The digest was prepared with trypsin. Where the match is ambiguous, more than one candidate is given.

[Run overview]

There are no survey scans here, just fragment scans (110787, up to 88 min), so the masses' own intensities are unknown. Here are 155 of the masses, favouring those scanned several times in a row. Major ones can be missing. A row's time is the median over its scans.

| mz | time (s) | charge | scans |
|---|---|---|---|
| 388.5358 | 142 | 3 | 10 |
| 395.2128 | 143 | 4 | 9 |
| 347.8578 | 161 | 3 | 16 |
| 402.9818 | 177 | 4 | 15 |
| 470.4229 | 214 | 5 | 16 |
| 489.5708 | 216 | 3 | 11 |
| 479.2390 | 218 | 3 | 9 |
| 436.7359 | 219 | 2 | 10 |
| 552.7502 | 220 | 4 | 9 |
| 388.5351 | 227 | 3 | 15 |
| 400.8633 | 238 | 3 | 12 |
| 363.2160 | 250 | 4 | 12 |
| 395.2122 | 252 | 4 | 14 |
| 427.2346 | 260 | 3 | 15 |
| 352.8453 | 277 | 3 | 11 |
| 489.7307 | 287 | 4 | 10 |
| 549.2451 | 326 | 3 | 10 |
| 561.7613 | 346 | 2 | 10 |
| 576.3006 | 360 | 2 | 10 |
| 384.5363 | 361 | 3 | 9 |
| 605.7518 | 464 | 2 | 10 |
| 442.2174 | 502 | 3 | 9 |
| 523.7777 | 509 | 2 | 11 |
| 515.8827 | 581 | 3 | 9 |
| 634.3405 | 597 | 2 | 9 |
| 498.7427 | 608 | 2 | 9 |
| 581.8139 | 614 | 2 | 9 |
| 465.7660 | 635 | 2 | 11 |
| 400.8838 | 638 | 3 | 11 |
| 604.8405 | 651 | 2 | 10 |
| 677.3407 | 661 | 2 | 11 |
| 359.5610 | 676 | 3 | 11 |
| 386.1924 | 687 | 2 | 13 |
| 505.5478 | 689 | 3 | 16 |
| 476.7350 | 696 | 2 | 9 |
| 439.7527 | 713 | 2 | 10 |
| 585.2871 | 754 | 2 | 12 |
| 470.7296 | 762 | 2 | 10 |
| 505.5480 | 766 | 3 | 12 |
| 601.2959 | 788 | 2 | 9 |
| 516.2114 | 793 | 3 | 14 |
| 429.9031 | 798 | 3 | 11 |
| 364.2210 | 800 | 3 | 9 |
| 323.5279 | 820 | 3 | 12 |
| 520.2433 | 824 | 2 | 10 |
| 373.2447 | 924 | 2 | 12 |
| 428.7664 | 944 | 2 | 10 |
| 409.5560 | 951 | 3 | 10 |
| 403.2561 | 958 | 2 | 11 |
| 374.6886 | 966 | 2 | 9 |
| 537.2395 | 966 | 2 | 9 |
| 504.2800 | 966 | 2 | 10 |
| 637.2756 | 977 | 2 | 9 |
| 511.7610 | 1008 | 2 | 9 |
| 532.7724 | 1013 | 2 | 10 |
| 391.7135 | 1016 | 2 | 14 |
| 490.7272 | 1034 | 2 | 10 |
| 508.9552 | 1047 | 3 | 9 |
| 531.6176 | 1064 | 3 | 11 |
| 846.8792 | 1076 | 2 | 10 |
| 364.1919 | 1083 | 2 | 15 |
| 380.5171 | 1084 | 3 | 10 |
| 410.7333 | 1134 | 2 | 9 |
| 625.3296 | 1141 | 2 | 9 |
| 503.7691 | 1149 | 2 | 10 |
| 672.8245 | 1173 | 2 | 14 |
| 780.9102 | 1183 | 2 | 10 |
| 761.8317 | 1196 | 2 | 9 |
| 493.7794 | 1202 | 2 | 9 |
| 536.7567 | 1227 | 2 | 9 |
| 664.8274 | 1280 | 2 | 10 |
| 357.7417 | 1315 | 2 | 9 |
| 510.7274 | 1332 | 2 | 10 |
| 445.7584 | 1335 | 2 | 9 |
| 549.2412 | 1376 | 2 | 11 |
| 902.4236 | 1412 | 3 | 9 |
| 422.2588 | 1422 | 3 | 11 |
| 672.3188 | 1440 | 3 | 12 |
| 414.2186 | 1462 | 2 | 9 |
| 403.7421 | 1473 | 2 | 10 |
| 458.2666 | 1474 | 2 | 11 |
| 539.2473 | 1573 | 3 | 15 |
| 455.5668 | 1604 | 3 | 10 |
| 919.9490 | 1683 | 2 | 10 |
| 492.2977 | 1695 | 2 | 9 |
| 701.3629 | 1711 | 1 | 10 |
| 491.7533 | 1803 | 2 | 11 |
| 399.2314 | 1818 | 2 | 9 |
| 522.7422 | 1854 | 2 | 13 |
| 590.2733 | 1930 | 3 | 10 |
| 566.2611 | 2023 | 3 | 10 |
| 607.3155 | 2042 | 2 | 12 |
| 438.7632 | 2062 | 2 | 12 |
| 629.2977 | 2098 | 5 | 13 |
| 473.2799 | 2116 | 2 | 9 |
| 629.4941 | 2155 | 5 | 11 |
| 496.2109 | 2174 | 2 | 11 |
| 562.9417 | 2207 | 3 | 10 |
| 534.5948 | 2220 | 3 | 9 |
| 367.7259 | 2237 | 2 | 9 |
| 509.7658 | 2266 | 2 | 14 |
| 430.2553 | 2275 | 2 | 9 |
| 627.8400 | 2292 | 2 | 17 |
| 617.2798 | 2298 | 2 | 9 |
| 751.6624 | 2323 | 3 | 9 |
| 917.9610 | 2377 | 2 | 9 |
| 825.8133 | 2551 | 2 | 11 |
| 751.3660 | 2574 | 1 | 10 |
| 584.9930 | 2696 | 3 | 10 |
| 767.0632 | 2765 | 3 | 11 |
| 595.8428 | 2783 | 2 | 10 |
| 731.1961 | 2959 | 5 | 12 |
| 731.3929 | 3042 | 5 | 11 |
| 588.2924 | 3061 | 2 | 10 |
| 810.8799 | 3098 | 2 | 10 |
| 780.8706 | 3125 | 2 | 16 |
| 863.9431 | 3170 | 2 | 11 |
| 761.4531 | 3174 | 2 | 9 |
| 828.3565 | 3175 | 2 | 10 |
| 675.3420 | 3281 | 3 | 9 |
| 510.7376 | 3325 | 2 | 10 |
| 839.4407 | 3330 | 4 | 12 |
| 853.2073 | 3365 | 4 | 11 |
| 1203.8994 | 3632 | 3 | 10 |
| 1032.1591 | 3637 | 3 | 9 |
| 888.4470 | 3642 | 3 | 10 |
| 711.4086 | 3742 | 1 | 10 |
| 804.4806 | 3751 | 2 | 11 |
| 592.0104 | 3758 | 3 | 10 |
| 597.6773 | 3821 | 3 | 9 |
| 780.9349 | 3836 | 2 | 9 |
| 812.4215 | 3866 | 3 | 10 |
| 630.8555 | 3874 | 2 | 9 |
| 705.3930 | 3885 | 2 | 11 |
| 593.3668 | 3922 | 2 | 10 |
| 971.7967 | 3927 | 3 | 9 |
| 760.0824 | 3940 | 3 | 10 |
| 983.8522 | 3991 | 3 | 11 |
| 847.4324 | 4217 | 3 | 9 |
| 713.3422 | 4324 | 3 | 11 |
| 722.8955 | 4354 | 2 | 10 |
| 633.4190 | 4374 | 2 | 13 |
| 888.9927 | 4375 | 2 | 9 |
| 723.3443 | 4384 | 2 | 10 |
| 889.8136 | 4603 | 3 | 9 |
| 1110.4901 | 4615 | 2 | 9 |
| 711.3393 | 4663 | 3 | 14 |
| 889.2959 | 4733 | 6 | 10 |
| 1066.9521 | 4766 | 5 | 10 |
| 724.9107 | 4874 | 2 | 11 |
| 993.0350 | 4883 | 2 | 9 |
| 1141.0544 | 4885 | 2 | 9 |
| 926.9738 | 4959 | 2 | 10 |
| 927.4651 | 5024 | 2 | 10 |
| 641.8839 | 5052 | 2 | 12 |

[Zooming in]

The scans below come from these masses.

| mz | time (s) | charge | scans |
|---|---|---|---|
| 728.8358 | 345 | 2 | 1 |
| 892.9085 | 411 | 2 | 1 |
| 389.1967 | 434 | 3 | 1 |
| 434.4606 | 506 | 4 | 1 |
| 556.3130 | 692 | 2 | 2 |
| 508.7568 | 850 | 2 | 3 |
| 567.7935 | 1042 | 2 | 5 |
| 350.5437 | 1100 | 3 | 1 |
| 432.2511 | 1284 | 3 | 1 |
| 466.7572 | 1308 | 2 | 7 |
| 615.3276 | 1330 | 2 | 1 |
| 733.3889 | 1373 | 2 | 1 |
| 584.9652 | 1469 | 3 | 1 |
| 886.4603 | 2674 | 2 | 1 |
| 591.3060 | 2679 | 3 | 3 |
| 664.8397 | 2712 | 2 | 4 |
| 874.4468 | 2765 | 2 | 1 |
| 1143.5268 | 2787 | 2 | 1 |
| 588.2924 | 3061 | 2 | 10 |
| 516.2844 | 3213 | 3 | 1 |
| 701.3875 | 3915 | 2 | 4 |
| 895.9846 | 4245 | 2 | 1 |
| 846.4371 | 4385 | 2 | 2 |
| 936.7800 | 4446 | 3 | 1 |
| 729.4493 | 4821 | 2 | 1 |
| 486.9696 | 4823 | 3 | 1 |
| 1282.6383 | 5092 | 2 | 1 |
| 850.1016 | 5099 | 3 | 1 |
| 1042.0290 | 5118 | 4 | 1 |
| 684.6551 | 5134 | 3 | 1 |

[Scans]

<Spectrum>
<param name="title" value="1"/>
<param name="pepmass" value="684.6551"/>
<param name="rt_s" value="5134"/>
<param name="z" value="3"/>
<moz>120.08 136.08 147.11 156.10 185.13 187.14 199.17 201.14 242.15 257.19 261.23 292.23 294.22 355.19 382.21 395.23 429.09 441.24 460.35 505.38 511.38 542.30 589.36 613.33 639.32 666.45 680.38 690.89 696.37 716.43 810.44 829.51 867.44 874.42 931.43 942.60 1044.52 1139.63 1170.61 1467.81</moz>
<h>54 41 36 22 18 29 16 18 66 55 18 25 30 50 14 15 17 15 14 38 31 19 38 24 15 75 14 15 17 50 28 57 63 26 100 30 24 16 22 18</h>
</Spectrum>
Interpretation: unassigned

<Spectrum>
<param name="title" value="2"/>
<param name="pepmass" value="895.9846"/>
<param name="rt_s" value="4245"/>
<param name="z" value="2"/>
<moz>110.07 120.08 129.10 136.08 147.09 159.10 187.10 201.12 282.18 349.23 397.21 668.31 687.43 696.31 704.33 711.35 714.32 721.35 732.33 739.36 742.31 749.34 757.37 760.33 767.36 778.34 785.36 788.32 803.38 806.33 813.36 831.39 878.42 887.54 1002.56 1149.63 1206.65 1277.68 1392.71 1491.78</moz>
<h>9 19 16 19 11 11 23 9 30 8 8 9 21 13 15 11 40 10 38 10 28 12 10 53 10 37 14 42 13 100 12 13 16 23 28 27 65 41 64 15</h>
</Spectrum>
Interpretation: VSIVDAGFDSISLLQAR
Probability correct: 0.99
Peak identities: 1206.65 = y11+, 1392.71 = y13+, 1277.68 = y12+, 282.18 = b3-H2O+, 1002.56 = y9+, 1149.63 = y10+, 887.54 = y8+, 687.43 = y6+, 120.08 = immonium F, 1491.78 = y14+

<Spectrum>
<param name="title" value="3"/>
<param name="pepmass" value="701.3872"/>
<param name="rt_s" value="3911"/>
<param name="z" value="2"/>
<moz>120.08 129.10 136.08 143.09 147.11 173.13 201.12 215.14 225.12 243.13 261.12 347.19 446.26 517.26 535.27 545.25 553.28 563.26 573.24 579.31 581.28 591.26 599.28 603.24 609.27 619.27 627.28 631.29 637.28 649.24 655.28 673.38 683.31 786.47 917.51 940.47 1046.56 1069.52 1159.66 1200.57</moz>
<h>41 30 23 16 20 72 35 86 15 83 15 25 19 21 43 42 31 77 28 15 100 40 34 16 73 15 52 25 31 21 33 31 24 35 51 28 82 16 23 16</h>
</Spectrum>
Interpretation: ELIEMLNLVAEK
Probability correct: 0.90
Also possible: EIIEMLNLVAEK 0.05
I/L variants: identical fragment masses.
Peak identities, taking the likeliest candidate: 215.14 = a2+, 243.13 = b2+, 1046.56 = y9+, 917.51 = y8+, 786.47 = y7+, 673.38 = y6+, 129.10 = y1-H2O+, 347.19 = y3+, 1159.66 = y10+, 446.26 = y4+, 225.12 = b2-H2O+

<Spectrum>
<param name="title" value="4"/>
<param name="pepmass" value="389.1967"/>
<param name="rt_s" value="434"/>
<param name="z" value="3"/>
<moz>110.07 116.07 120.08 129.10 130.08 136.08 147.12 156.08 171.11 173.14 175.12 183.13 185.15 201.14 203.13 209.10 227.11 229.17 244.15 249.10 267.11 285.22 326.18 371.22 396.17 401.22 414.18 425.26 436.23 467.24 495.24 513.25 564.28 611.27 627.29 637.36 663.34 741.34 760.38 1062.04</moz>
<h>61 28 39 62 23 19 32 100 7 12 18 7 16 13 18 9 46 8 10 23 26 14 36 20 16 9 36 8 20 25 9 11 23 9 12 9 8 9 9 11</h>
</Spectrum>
Interpretation: EHFVNNVVAH
Probability correct: 0.99
Peak identities: 156.08 = y1+, 110.07 = immonium H, 227.11 = y2+, 120.08 = immonium F, 326.18 = y3+, 414.18 = b3+, 267.11 = b2+, 249.10 = b2-H2O+, 396.17 = b3-H2O+, 627.29 = b5+, 513.25 = b4+, 495.24 = b4-H2O+, 209.10 = y2-H2O+, 741.34 = b6+, 425.26 = y4+, 171.11 = int VA

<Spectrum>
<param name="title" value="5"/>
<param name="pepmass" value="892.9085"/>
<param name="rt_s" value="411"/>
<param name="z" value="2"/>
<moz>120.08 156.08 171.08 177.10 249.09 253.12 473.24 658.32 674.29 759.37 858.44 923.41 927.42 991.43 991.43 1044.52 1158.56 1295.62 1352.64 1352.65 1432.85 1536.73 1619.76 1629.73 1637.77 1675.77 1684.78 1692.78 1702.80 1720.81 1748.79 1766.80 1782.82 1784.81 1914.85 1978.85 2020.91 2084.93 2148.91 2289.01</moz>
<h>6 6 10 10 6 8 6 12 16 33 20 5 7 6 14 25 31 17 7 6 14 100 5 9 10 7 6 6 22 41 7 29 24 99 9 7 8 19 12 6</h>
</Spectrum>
Interpretation: M[Oxidation]TPSGHNWVTGQGSGPR
Probability correct: 0.99
Peak identities: 1536.73 = y15+, 1784.81 = p+, 759.37 = y8+, 1158.56 = y11+, 1044.52 = y10+, 858.44 = y9+, 1295.62 = y12+, 658.32 = y7+, 1637.77 = y16+, 473.24 = y5+, 1352.65 = y13+, 249.09 = b2+, 1619.76 = y16-H2O+

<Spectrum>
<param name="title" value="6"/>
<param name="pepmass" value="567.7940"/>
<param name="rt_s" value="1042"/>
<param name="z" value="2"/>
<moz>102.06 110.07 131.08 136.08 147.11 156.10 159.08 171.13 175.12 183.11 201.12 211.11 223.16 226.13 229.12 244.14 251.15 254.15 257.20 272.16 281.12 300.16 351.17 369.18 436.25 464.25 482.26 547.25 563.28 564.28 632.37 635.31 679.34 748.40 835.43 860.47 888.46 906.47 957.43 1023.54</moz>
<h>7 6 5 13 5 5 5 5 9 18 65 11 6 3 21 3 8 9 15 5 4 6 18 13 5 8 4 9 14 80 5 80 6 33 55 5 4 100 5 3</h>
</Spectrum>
Interpretation: EVASLAPYER
Probability correct: 0.99
Peak identities: 906.47 = y8+, 635.31 = y5+, 564.28 = y4+, 201.12 = a2+, 835.43 = y7+, 748.40 = y6+, 229.12 = b2+, 369.18 = b4-H2O+, 136.08 = immonium Y, 211.11 = b2-H2O+, 175.12 = y1+, 547.25 = y4-NH3+, 102.06 = a1+, 300.16 = b3+, 131.08 = int AS-CO, 159.08 = int AS, 482.26 = b5-H2O+, 888.46 = y8-H2O+

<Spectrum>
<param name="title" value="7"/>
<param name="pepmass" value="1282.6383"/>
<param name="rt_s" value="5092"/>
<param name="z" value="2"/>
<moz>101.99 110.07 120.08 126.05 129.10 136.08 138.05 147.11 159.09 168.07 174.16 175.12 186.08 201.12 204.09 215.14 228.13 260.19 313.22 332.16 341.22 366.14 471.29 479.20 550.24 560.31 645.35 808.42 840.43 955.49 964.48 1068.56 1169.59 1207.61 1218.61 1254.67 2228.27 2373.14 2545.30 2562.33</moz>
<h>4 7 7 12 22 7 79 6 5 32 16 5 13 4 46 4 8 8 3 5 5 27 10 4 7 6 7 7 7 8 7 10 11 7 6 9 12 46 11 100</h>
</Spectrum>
Interpretation: W[Dioxidation]IM[Oxidation]AVAESQVFSVLFYSSPNLK
Probability correct: 0.90
Peak identities: 129.10 = y1-H2O+, 471.29 = y4+, 1068.56 = y9+, 1254.67 = y11+, 260.19 = y2+, 955.49 = y8+, 136.08 = immonium Y, 808.42 = y7+, 645.35 = y6+, 120.08 = immonium F, 550.24 = b4+, 147.11 = y1+, 159.09 = immonium W, 332.16 = b2+, 479.20 = b3+

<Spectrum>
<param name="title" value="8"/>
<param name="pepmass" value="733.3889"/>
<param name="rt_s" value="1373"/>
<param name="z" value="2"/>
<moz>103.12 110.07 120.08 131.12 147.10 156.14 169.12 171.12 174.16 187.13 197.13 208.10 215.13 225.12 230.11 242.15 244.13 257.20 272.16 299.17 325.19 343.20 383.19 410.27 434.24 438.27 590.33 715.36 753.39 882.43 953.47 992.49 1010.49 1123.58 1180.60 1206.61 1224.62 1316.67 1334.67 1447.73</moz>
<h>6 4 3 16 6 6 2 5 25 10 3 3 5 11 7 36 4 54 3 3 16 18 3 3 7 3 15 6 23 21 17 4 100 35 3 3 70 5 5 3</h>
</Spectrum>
Interpretation: LQTIGAEYGVTTGR
Probability correct: 0.99
Peak identities: 1010.49 = y10+, 1224.62 = y12+, 1123.58 = y11+, 753.39 = y7+, 882.43 = y8+, 343.20 = b3+, 953.47 = y9+, 325.19 = b3-H2O+, 590.33 = y6+, 225.12 = b2-NH3+, 434.24 = y4+, 230.11 = int QT, 1334.67 = y13-H2O+, 992.49 = y10-H2O+, 1206.61 = y12-H2O+, 272.16 = int TIG, 438.27 = b4-H2O+

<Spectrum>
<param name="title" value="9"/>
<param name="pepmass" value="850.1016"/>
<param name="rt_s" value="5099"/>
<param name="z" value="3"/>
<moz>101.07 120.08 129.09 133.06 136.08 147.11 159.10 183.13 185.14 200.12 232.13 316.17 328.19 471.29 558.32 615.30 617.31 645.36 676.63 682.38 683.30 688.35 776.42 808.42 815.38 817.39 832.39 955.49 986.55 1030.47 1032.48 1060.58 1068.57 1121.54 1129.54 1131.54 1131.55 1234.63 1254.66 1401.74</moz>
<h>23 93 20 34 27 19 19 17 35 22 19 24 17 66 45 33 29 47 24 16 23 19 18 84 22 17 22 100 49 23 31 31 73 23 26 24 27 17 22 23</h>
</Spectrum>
Interpretation: no reliable match

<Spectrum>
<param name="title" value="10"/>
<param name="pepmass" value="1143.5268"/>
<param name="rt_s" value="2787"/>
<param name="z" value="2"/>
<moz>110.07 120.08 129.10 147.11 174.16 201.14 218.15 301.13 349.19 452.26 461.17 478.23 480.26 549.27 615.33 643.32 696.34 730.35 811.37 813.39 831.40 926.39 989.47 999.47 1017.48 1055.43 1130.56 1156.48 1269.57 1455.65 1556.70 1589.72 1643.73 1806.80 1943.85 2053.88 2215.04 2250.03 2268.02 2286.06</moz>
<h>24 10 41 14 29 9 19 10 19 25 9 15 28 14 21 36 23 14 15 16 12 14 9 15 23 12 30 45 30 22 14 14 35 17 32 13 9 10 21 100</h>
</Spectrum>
Interpretation: LTQHYSTWITEDDFAEMAK
Probability correct: 0.99
Peak identities: 1156.48 = y10+, 129.10 = y1-H2O+, 643.32 = b5+, 1643.73 = y14+, 1943.85 = y16+, 1130.56 = b9+, 1269.57 = y11+, 480.26 = b4+, 452.26 = a4+, 110.07 = immonium H, 1017.48 = b8+, 696.34 = y6+, 1455.65 = y12+, 615.33 = a5+, 349.19 = y3+, 218.15 = y2+, 1806.80 = y15+, 813.39 = b7-H2O+, 999.47 = b8-H2O+, 478.23 = y4+, 811.37 = y7+, 926.39 = y8+, 549.27 = y5+, 147.11 = y1+, 730.35 = b6+, 1556.70 = y13+, 2053.88 = y17-H2O+, 831.40 = b7+, 1055.43 = y9+, 301.13 = int HY, 120.08 = immonium F

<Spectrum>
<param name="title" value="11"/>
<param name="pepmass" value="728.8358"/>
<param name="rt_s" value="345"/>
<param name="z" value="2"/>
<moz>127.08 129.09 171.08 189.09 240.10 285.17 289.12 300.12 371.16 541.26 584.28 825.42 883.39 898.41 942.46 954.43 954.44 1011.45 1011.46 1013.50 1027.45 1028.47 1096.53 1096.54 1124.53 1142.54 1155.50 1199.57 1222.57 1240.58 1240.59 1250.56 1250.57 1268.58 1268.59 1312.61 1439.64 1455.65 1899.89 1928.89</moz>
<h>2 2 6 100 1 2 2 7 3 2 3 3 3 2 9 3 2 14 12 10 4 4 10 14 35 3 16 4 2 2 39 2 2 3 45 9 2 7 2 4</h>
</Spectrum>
Interpretation: no peptide assigned

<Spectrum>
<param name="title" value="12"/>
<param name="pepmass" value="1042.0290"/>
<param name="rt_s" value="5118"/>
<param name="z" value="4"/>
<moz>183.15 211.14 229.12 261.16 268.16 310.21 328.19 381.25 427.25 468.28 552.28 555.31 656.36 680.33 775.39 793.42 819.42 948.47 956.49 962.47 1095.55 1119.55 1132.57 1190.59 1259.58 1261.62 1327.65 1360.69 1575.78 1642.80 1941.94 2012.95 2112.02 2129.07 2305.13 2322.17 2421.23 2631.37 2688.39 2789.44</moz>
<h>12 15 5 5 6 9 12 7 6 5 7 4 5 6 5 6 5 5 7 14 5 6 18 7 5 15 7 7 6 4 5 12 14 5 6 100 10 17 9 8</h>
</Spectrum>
Interpretation: LDVVQTYNQDTVTGPLVPLVAIDAWEHAYYLQYQNK
Probability correct: 0.99
Peak identities: 2322.17 = y19+, 2631.37 = y22+, 211.14 = int PL, 2112.02 = y17+, 962.47 = y15-H2O++, 328.19 = b3+, 2012.95 = y16+, 2421.23 = y20+, 2688.39 = y23+, 310.21 = int PLV, 2789.44 = y24+, 1327.65 = y10+, 381.25 = int PLVA, 1190.59 = y9+, 956.49 = y7+, 552.28 = y4+, 2305.13 = y19-NH3+, 680.33 = y5+, 1119.55 = y8+, 268.16 = int GPL, 427.25 = b4+, 793.42 = y6+, 1941.94 = y15+, 229.12 = b2+, 819.42 = b7+, 1259.58 = b11-H2O+, 261.16 = y2+, 656.36 = b6+, 555.31 = b5+

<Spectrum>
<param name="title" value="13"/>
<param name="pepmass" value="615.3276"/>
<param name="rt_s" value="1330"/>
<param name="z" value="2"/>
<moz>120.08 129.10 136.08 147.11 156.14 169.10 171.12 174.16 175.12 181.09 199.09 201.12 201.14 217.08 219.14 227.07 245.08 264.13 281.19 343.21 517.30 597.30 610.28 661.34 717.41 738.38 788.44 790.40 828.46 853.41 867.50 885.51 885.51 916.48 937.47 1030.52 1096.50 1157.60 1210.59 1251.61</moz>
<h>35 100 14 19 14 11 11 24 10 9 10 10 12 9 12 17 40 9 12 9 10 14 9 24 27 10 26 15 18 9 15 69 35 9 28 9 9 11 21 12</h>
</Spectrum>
Interpretation: EDVPATVEQLK via the M+1 peak
Probability correct: 0.99
Peak identities: 129.10 = y1-H2O+, 885.51 = y8+, 245.08 = b2+, 717.41 = y6+, 788.44 = y7+, 227.07 = b2-H2O+, 867.50 = y8-H2O+, 517.30 = y4+, 217.08 = a2+

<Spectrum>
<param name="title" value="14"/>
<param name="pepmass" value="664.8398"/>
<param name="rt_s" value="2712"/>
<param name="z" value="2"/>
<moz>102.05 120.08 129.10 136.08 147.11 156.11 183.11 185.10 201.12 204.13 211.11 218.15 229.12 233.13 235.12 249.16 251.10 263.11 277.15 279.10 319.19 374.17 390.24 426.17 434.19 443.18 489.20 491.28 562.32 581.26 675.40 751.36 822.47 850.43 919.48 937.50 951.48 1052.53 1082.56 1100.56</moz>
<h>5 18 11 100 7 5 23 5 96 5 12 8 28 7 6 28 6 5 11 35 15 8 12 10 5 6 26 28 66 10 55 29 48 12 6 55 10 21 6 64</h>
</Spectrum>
Interpretation: EVYDFLATATAK
Probability correct: 0.99
Peak identities: 136.08 = immonium Y, 201.12 = a2+, 562.32 = y6+, 1100.56 = y10+, 675.40 = y7+, 937.50 = y9+, 822.47 = y8+, 279.10 = int YD, 229.12 = b2+, 491.28 = y5+, 489.20 = b4-H2O+, 120.08 = immonium F, 390.24 = y4+, 211.11 = b2-H2O+, 129.10 = y1-H2O+, 426.17 = int YDF, 218.15 = y2+, 374.17 = b3-H2O+, 147.11 = y1+, 919.48 = y9-H2O+, 1082.56 = y10-H2O+, 102.05 = a1+

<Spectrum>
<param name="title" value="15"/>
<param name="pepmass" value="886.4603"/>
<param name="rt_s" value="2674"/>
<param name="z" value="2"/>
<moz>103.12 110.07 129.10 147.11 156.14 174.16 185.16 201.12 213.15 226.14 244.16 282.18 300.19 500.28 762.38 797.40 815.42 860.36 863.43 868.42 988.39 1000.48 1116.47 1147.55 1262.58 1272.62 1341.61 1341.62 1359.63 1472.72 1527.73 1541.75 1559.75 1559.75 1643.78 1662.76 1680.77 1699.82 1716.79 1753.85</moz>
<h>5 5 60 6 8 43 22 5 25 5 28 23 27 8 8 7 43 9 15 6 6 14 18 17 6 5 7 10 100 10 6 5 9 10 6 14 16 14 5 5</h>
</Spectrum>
Interpretation: IVSLPDFHTFDQQPK
Probability correct: 0.90
Peak identities: 1359.63 = y11+, 129.10 = y1-H2O+, 300.19 = b3+, 282.18 = b3-H2O+, 1147.55 = y9+, 863.43 = y7+, 1000.48 = y8+, 1341.62 = y11-H2O+, 1472.72 = y12+, 1559.75 = y13+, 762.38 = y6+, 500.28 = y4+, 1262.58 = y10+, 201.12 = int SL, 110.07 = immonium H, 1272.62 = b11+, 1541.75 = y13-H2O+

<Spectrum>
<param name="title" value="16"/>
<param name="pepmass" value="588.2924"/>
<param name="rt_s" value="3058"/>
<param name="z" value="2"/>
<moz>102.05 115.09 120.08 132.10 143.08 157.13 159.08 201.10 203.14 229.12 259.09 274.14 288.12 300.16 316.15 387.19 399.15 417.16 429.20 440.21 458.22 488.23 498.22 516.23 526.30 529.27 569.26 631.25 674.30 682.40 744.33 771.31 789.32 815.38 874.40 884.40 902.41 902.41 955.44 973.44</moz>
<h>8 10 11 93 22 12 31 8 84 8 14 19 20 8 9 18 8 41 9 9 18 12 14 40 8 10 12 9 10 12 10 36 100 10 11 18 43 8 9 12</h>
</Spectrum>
Interpretation: SAEEVASDIAAL
Probability correct: 0.99
Peak identities: 789.32 = b8+, 132.10 = y1+, 203.14 = y2+, 902.41 = b9+, 417.16 = b4+, 516.23 = b5+, 771.31 = b8-H2O+, 159.08 = b2+, 143.08 = int AA, 288.12 = b3+, 884.40 = b9-H2O+, 387.19 = int EVAS, 498.22 = b5-H2O+, 259.09 = int EE, 973.44 = b10+, 569.26 = b6-H2O+, 674.30 = b7+, 115.09 = int AA-CO, 316.15 = int SDI, 955.44 = b10-H2O+, 399.15 = b4-H2O+, 300.16 = int EVA, 102.05 = immonium E, 229.12 = int EV

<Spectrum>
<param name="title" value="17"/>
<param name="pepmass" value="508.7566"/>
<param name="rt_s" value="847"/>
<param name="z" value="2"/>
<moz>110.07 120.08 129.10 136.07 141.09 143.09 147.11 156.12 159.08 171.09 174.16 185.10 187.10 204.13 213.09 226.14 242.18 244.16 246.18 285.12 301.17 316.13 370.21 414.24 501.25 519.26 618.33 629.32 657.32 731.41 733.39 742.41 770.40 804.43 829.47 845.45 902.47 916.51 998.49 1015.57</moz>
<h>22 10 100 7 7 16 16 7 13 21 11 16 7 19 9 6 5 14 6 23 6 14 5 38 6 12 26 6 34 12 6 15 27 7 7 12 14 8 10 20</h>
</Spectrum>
Interpretation: DPATLPW[Dioxidation]GK
Probability correct: 0.40
Peak identities: 129.10 = y1-H2O+, 204.13 = y2+, 519.26 = y4+, 213.09 = b2+, 804.43 = y7+, 501.25 = y4-H2O+, 733.39 = y6+

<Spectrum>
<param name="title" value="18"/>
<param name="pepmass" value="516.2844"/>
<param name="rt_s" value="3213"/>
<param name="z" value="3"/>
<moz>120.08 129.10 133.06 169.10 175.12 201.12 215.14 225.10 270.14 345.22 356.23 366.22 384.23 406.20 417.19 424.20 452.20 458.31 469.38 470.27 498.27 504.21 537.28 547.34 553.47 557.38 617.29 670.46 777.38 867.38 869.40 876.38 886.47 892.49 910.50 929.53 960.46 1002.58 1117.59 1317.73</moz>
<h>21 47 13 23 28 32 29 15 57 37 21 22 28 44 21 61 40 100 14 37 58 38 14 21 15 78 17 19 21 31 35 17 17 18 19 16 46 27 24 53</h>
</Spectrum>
Interpretation: M[Oxidation]AADVLGSDLVLVAR via the M+1 peak
Probability correct: 0.99
Peak identities: 458.31 = y4+, 557.38 = y5+, 504.21 = b5+, 345.22 = y3+, 175.12 = y1+, 670.46 = y6+, 617.29 = b6+, 876.38 = b9+, 929.53 = y9+

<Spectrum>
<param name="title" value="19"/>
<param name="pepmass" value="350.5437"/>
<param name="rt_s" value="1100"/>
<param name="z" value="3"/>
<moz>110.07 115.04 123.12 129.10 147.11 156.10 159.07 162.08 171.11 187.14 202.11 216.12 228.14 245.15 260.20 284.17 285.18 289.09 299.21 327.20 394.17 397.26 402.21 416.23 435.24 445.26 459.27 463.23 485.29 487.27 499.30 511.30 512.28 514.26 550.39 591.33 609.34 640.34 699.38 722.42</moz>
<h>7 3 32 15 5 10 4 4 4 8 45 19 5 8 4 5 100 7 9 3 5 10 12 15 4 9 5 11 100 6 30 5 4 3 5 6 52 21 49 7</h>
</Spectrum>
Interpretation: no peptide assigned

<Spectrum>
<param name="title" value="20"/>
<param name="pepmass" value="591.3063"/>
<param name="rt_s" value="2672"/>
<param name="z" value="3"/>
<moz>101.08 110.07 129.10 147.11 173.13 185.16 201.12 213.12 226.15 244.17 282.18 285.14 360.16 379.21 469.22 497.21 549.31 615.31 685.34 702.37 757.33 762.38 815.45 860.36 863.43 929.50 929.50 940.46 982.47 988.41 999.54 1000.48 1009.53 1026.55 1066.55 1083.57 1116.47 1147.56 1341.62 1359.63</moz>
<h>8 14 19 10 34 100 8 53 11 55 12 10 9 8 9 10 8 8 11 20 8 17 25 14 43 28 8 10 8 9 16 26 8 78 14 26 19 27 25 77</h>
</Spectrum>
The same neutral mass as scan 15, in a different charge state and at about the same time. Recurring here: scan 15's y6+, y7+, y8+, y9+ and y11+.
Interpretation: IVSLPDFHTFDQQPK
Probability correct: 0.99
Peak identities: 185.16 = a2+, 1359.63 = y11+, 244.17 = y2+, 863.43 = y7+, 173.13 = int SL-CO, 1147.56 = y9+, 1000.48 = y8+, 1341.62 = y11-H2O+, 762.38 = y6+, 110.07 = immonium H, 282.18 = b3-H2O+, 226.15 = y2-H2O+, 285.14 = int FH, 497.21 = int PDFH, 360.16 = int PDF, 201.12 = int SL, 982.47 = y8-H2O+, 615.31 = y5+

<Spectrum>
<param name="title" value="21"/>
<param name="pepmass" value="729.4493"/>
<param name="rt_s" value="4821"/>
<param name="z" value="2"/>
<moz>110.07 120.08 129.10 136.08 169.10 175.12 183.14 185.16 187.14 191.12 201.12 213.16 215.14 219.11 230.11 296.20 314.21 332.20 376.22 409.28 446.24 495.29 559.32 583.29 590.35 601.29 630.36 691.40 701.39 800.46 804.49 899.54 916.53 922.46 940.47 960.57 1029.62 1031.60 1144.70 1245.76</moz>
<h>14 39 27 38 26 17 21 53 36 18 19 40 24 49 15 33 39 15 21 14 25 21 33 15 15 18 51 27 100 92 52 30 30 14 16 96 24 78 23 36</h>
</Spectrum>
Interpretation: LVTLAGVLTTLTQK
Probability correct: 0.99
Peak identities: 960.57 = y9+, 1031.60 = y10+, 804.49 = y7+, 213.16 = b2+, 314.21 = b3+, 1245.76 = y12+, 296.20 = b3-H2O+, 691.40 = y6+, 129.10 = y1-H2O+, 1144.70 = y11+, 376.22 = y3+, 590.35 = y5+, 409.28 = b4-H2O+
Apparently also in the isolation window: FAIPAINVTSSSTVVAALEAAR, charge 3, m/z 730.07; its peaks: 175.12 = y1+, 219.11 = b2+, 332.20 = b3+, 446.24 = y4+, 559.32 = y5+, 630.36 = y6+, 701.39 = y7+, 800.46 = y8+

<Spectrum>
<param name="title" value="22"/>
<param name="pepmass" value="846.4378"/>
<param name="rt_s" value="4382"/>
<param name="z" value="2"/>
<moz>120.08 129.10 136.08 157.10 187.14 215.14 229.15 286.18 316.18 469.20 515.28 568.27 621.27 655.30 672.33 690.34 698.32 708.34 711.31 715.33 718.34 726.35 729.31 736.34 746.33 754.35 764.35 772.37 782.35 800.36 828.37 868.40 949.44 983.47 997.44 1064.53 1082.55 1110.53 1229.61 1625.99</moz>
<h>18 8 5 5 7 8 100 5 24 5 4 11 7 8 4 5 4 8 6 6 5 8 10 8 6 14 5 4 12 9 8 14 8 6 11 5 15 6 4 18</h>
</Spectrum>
Interpretation: TLAAASPEQNVFFSPL
Probability correct: 0.99
Peak identities: 229.15 = y2+, 316.18 = y3+, 120.08 = immonium F, 1082.55 = b11+, 568.27 = int PEQNV, 215.14 = b2+, 983.47 = b10+, 286.18 = b3+, 469.20 = int PEQN, 1229.61 = b12+, 515.28 = b6+

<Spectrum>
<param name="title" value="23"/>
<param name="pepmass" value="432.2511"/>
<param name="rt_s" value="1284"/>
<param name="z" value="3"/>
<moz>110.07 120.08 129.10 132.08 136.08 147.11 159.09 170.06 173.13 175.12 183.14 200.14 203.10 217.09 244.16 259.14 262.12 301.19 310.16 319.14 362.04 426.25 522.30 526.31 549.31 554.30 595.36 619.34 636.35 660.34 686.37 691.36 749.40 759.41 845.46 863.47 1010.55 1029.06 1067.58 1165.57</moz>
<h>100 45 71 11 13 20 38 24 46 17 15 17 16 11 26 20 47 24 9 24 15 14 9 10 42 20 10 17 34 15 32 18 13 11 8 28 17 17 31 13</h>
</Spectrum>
Interpretation: KVGPNLHGIFGR
Probability correct: 0.85
Peak identities: 110.07 = immonium H, 120.08 = immonium F, 549.31 = y5+, 686.37 = y6+, 1067.58 = y10+, 1010.55 = y9+, 175.12 = y1+, 426.25 = p-H2O+++

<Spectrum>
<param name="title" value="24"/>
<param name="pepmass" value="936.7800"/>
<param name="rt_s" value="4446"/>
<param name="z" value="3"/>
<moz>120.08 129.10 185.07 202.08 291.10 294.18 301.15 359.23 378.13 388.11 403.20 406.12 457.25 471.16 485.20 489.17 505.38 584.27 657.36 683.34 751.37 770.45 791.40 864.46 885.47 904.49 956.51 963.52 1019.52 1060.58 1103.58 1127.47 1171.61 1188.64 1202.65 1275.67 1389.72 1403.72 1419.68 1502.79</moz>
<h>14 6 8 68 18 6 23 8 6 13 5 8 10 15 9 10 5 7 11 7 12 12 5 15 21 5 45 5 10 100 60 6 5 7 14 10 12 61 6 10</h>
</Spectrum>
Interpretation: RTEYQLLDIDDGFLSLM[Oxidation]NMDGDTK via the M+2 peak
Probability correct: 0.30
Also possible: RTEYQLLDIDDGFLSLMNM[Oxidation]DGDTK via the M+2 peak 0.25
Positional isomers that this scan does not fully resolve.
Peak identities, taking the likeliest candidate: 120.08 = immonium F, 1019.52 = b8+, 1419.68 = b12+, 1127.47 = y10+, 904.49 = b7+, 791.40 = b6+

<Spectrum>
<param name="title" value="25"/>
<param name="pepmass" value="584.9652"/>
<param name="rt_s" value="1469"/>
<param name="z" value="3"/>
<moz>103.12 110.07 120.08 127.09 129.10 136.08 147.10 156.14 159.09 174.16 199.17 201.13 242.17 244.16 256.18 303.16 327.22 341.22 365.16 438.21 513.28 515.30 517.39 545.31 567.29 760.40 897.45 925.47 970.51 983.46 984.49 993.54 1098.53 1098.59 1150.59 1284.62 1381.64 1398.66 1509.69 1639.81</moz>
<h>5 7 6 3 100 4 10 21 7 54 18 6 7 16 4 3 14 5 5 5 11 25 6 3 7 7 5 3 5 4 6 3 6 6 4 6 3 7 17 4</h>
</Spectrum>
Interpretation: LLQNWNSHSQGPFPK
Probability correct: 0.99
Peak identities: 129.10 = y1-H2O+, 1509.69 = y13-NH3+, 760.40 = y7+, 1398.66 = y12+, 159.09 = immonium W, 110.07 = immonium H, 1284.62 = y11+, 120.08 = immonium F, 1098.53 = y10+, 984.49 = y9+, 897.45 = y8+, 1639.81 = y14+, 1381.64 = y12-NH3+, 545.31 = y5+

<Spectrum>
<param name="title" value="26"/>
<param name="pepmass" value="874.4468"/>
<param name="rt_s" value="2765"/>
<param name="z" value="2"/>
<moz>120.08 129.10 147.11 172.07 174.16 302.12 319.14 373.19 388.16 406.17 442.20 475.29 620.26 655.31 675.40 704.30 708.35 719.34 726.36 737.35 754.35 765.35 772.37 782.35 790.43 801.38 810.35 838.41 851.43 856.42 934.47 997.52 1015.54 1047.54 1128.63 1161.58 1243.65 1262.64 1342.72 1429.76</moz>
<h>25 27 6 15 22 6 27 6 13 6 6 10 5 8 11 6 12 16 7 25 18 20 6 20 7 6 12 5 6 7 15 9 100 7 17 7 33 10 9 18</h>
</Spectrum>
Interpretation: NGFSVDLPQDTVNTLK
Probability correct: 0.99
Peak identities: 1015.54 = y9+, 1243.65 = y11+, 319.14 = b3+, 129.10 = y1-H2O+, 120.08 = immonium F, 1429.76 = y13+, 1128.63 = y10+, 172.07 = b2+, 388.16 = b4-H2O+, 675.40 = y6+, 475.29 = y4+, 997.52 = y9-H2O+, 1342.72 = y12+, 790.43 = y7+, 406.17 = b4+, 620.26 = b6+

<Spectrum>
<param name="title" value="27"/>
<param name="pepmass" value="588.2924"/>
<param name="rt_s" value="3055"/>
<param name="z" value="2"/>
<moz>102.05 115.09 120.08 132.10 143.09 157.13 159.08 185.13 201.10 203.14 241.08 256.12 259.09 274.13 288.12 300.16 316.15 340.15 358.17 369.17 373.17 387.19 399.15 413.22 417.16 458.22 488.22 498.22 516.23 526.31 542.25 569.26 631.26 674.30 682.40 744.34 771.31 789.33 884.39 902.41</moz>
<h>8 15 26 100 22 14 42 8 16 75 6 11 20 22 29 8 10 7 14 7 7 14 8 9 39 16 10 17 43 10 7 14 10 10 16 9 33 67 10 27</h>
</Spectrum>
Same precursor as scan 16 and at about the same time. Recurring here: that scan's b2+, b4+, b5+, b7+, b8+, b9+, y1+ and y2+.
Interpretation: SAEEVASDIAAL
Probability correct: 0.99
Peak identities: 132.10 = y1+, 203.14 = y2+, 789.33 = b8+, 516.23 = b5+, 159.08 = b2+, 417.16 = b4+, 771.31 = b8-H2O+, 902.41 = b9+, 259.09 = int EE, 498.22 = b5-H2O+, 569.26 = b6-H2O+, 387.19 = int EVAS, 884.39 = b9-H2O+, 316.15 = int SDI, 674.30 = b7+, 300.16 = int EVA, 102.05 = immonium E, 185.13 = y2-H2O+, 399.15 = b4-H2O+, 373.17 = int VASD, 241.08 = int EE-H2O

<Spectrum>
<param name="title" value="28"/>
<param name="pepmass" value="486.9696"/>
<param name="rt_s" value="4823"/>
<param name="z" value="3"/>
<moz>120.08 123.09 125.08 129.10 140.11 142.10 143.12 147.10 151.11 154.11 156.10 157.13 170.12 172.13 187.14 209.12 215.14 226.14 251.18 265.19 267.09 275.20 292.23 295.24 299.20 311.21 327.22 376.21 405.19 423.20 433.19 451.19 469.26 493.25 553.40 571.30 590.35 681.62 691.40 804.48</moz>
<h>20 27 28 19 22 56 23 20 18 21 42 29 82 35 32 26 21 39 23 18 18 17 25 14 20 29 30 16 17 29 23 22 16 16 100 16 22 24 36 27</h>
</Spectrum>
Interpretation: LVTLAGVLTTLTQK via the M+1 peak
Probability correct: 0.75
Peak identities: 691.40 = y6+, 804.48 = y7+, 590.35 = y5+, 376.21 = y3+

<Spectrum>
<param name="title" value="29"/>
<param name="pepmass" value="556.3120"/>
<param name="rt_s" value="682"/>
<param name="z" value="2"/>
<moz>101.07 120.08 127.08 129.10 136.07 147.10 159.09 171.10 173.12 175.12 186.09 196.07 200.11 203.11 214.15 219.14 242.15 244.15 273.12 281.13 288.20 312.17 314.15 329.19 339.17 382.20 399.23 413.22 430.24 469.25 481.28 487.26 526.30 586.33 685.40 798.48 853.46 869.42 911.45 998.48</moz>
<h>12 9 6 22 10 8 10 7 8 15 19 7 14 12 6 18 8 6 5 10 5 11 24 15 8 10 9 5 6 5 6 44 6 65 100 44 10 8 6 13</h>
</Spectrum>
Interpretation: GGAQIVVGTPGR
Probability correct: 0.99
Peak identities: 685.40 = y7+, 586.33 = y6+, 487.26 = y5+, 798.48 = y8+, 314.15 = b4+, 329.19 = y3+, 175.12 = y1+, 101.07 = immonium Q, 312.17 = y3-NH3+, 242.15 = int QI, 526.30 = b6+, 430.24 = y4+, 469.25 = y5-H2O+, 413.22 = y4-NH3+

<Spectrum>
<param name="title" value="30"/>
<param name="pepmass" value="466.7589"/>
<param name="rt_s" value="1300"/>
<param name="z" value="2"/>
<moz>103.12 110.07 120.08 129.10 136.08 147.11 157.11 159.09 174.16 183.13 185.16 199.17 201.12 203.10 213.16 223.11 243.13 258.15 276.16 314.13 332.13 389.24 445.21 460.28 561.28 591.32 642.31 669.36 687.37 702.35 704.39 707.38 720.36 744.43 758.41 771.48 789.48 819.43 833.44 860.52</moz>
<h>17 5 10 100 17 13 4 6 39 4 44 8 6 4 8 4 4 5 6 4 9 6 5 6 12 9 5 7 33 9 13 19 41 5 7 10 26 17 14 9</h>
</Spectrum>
Interpretation: VIEMALEK
Probability correct: 0.99
Peak identities: 129.10 = y1-H2O+, 720.36 = y6+, 833.44 = y7+, 591.32 = y5+, 332.13 = int EMA, 702.35 = y6-H2O+, 213.16 = b2+, 460.28 = y4+, 276.16 = y2+, 389.24 = y3+, 445.21 = int IEMA, 258.15 = y2-H2O+

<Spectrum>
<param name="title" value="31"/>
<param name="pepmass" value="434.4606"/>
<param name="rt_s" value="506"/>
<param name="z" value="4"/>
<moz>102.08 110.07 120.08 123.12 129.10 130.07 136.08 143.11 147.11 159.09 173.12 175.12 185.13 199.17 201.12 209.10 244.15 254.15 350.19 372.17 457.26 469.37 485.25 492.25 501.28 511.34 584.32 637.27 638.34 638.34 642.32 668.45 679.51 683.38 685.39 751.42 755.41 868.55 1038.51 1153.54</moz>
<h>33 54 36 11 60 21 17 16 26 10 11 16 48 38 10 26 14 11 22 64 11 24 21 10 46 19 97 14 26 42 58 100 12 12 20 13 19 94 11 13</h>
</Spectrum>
Interpretation: AHYIPDDGDIHGAPTR
Probability correct: 0.99
Peak identities: 372.17 = b3+, 110.07 = immonium H, 501.28 = y5+, 209.10 = b2+, 638.34 = y6+, 485.25 = b4+, 136.08 = immonium Y, 175.12 = y1+, 751.42 = y7+, 1153.54 = y11+, 457.26 = a4+, 1038.51 = y10+

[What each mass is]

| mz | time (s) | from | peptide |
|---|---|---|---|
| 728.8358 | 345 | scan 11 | no label |
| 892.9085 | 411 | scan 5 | M[Oxidation]TPSGHNWVTGQGSGPR |
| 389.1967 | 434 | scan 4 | EHFVNNVVAH |
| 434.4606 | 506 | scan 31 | AHYIPDDGDIHGAPTR |
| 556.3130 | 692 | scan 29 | GGAQIVVGTPGR |
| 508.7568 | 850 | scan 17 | DPATLPW[Dioxidation]GK (only a guess) |
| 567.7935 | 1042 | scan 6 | EVASLAPYER |
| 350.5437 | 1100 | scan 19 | no label |
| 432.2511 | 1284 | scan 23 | KVGPNLHGIFGR |
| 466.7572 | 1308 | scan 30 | VIEMALEK |
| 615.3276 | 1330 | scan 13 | EDVPATVEQLK via the M+1 peak |
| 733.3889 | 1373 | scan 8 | LQTIGAEYGVTTGR |
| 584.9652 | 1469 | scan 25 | LLQNWNSHSQGPFPK |
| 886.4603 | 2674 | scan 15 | IVSLPDFHTFDQQPK |
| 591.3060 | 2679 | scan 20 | IVSLPDFHTFDQQPK |
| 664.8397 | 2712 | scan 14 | EVYDFLATATAK |
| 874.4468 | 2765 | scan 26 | NGFSVDLPQDTVNTLK |
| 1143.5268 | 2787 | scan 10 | LTQHYSTWITEDDFAEMAK |
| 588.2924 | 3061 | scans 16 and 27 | SAEEVASDIAAL |
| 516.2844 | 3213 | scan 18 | M[Oxidation]AADVLGSDLVLVAR via the M+1 peak |
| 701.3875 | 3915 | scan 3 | ELIEMLNLVAEK |
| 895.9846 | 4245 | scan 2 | VSIVDAGFDSISLLQAR |
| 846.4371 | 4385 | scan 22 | TLAAASPEQNVFFSPL |
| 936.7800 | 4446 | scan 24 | RTEYQLLDIDDGFLSLM[Oxidation]NMDGDTK via the M+2 peak (only a guess) |
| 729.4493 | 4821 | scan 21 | LVTLAGVLTTLTQK |
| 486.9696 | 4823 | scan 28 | LVTLAGVLTTLTQK via the M+1 peak (uncertain) |
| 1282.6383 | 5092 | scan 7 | W[Dioxidation]IM[Oxidation]AVAESQVFSVLFYSSPNLK |
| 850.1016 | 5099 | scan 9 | no label |
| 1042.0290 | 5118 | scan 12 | LDVVQTYNQDTVTGPLVPLVAIDAWEHAYYLQYQNK |
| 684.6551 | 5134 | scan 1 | no label |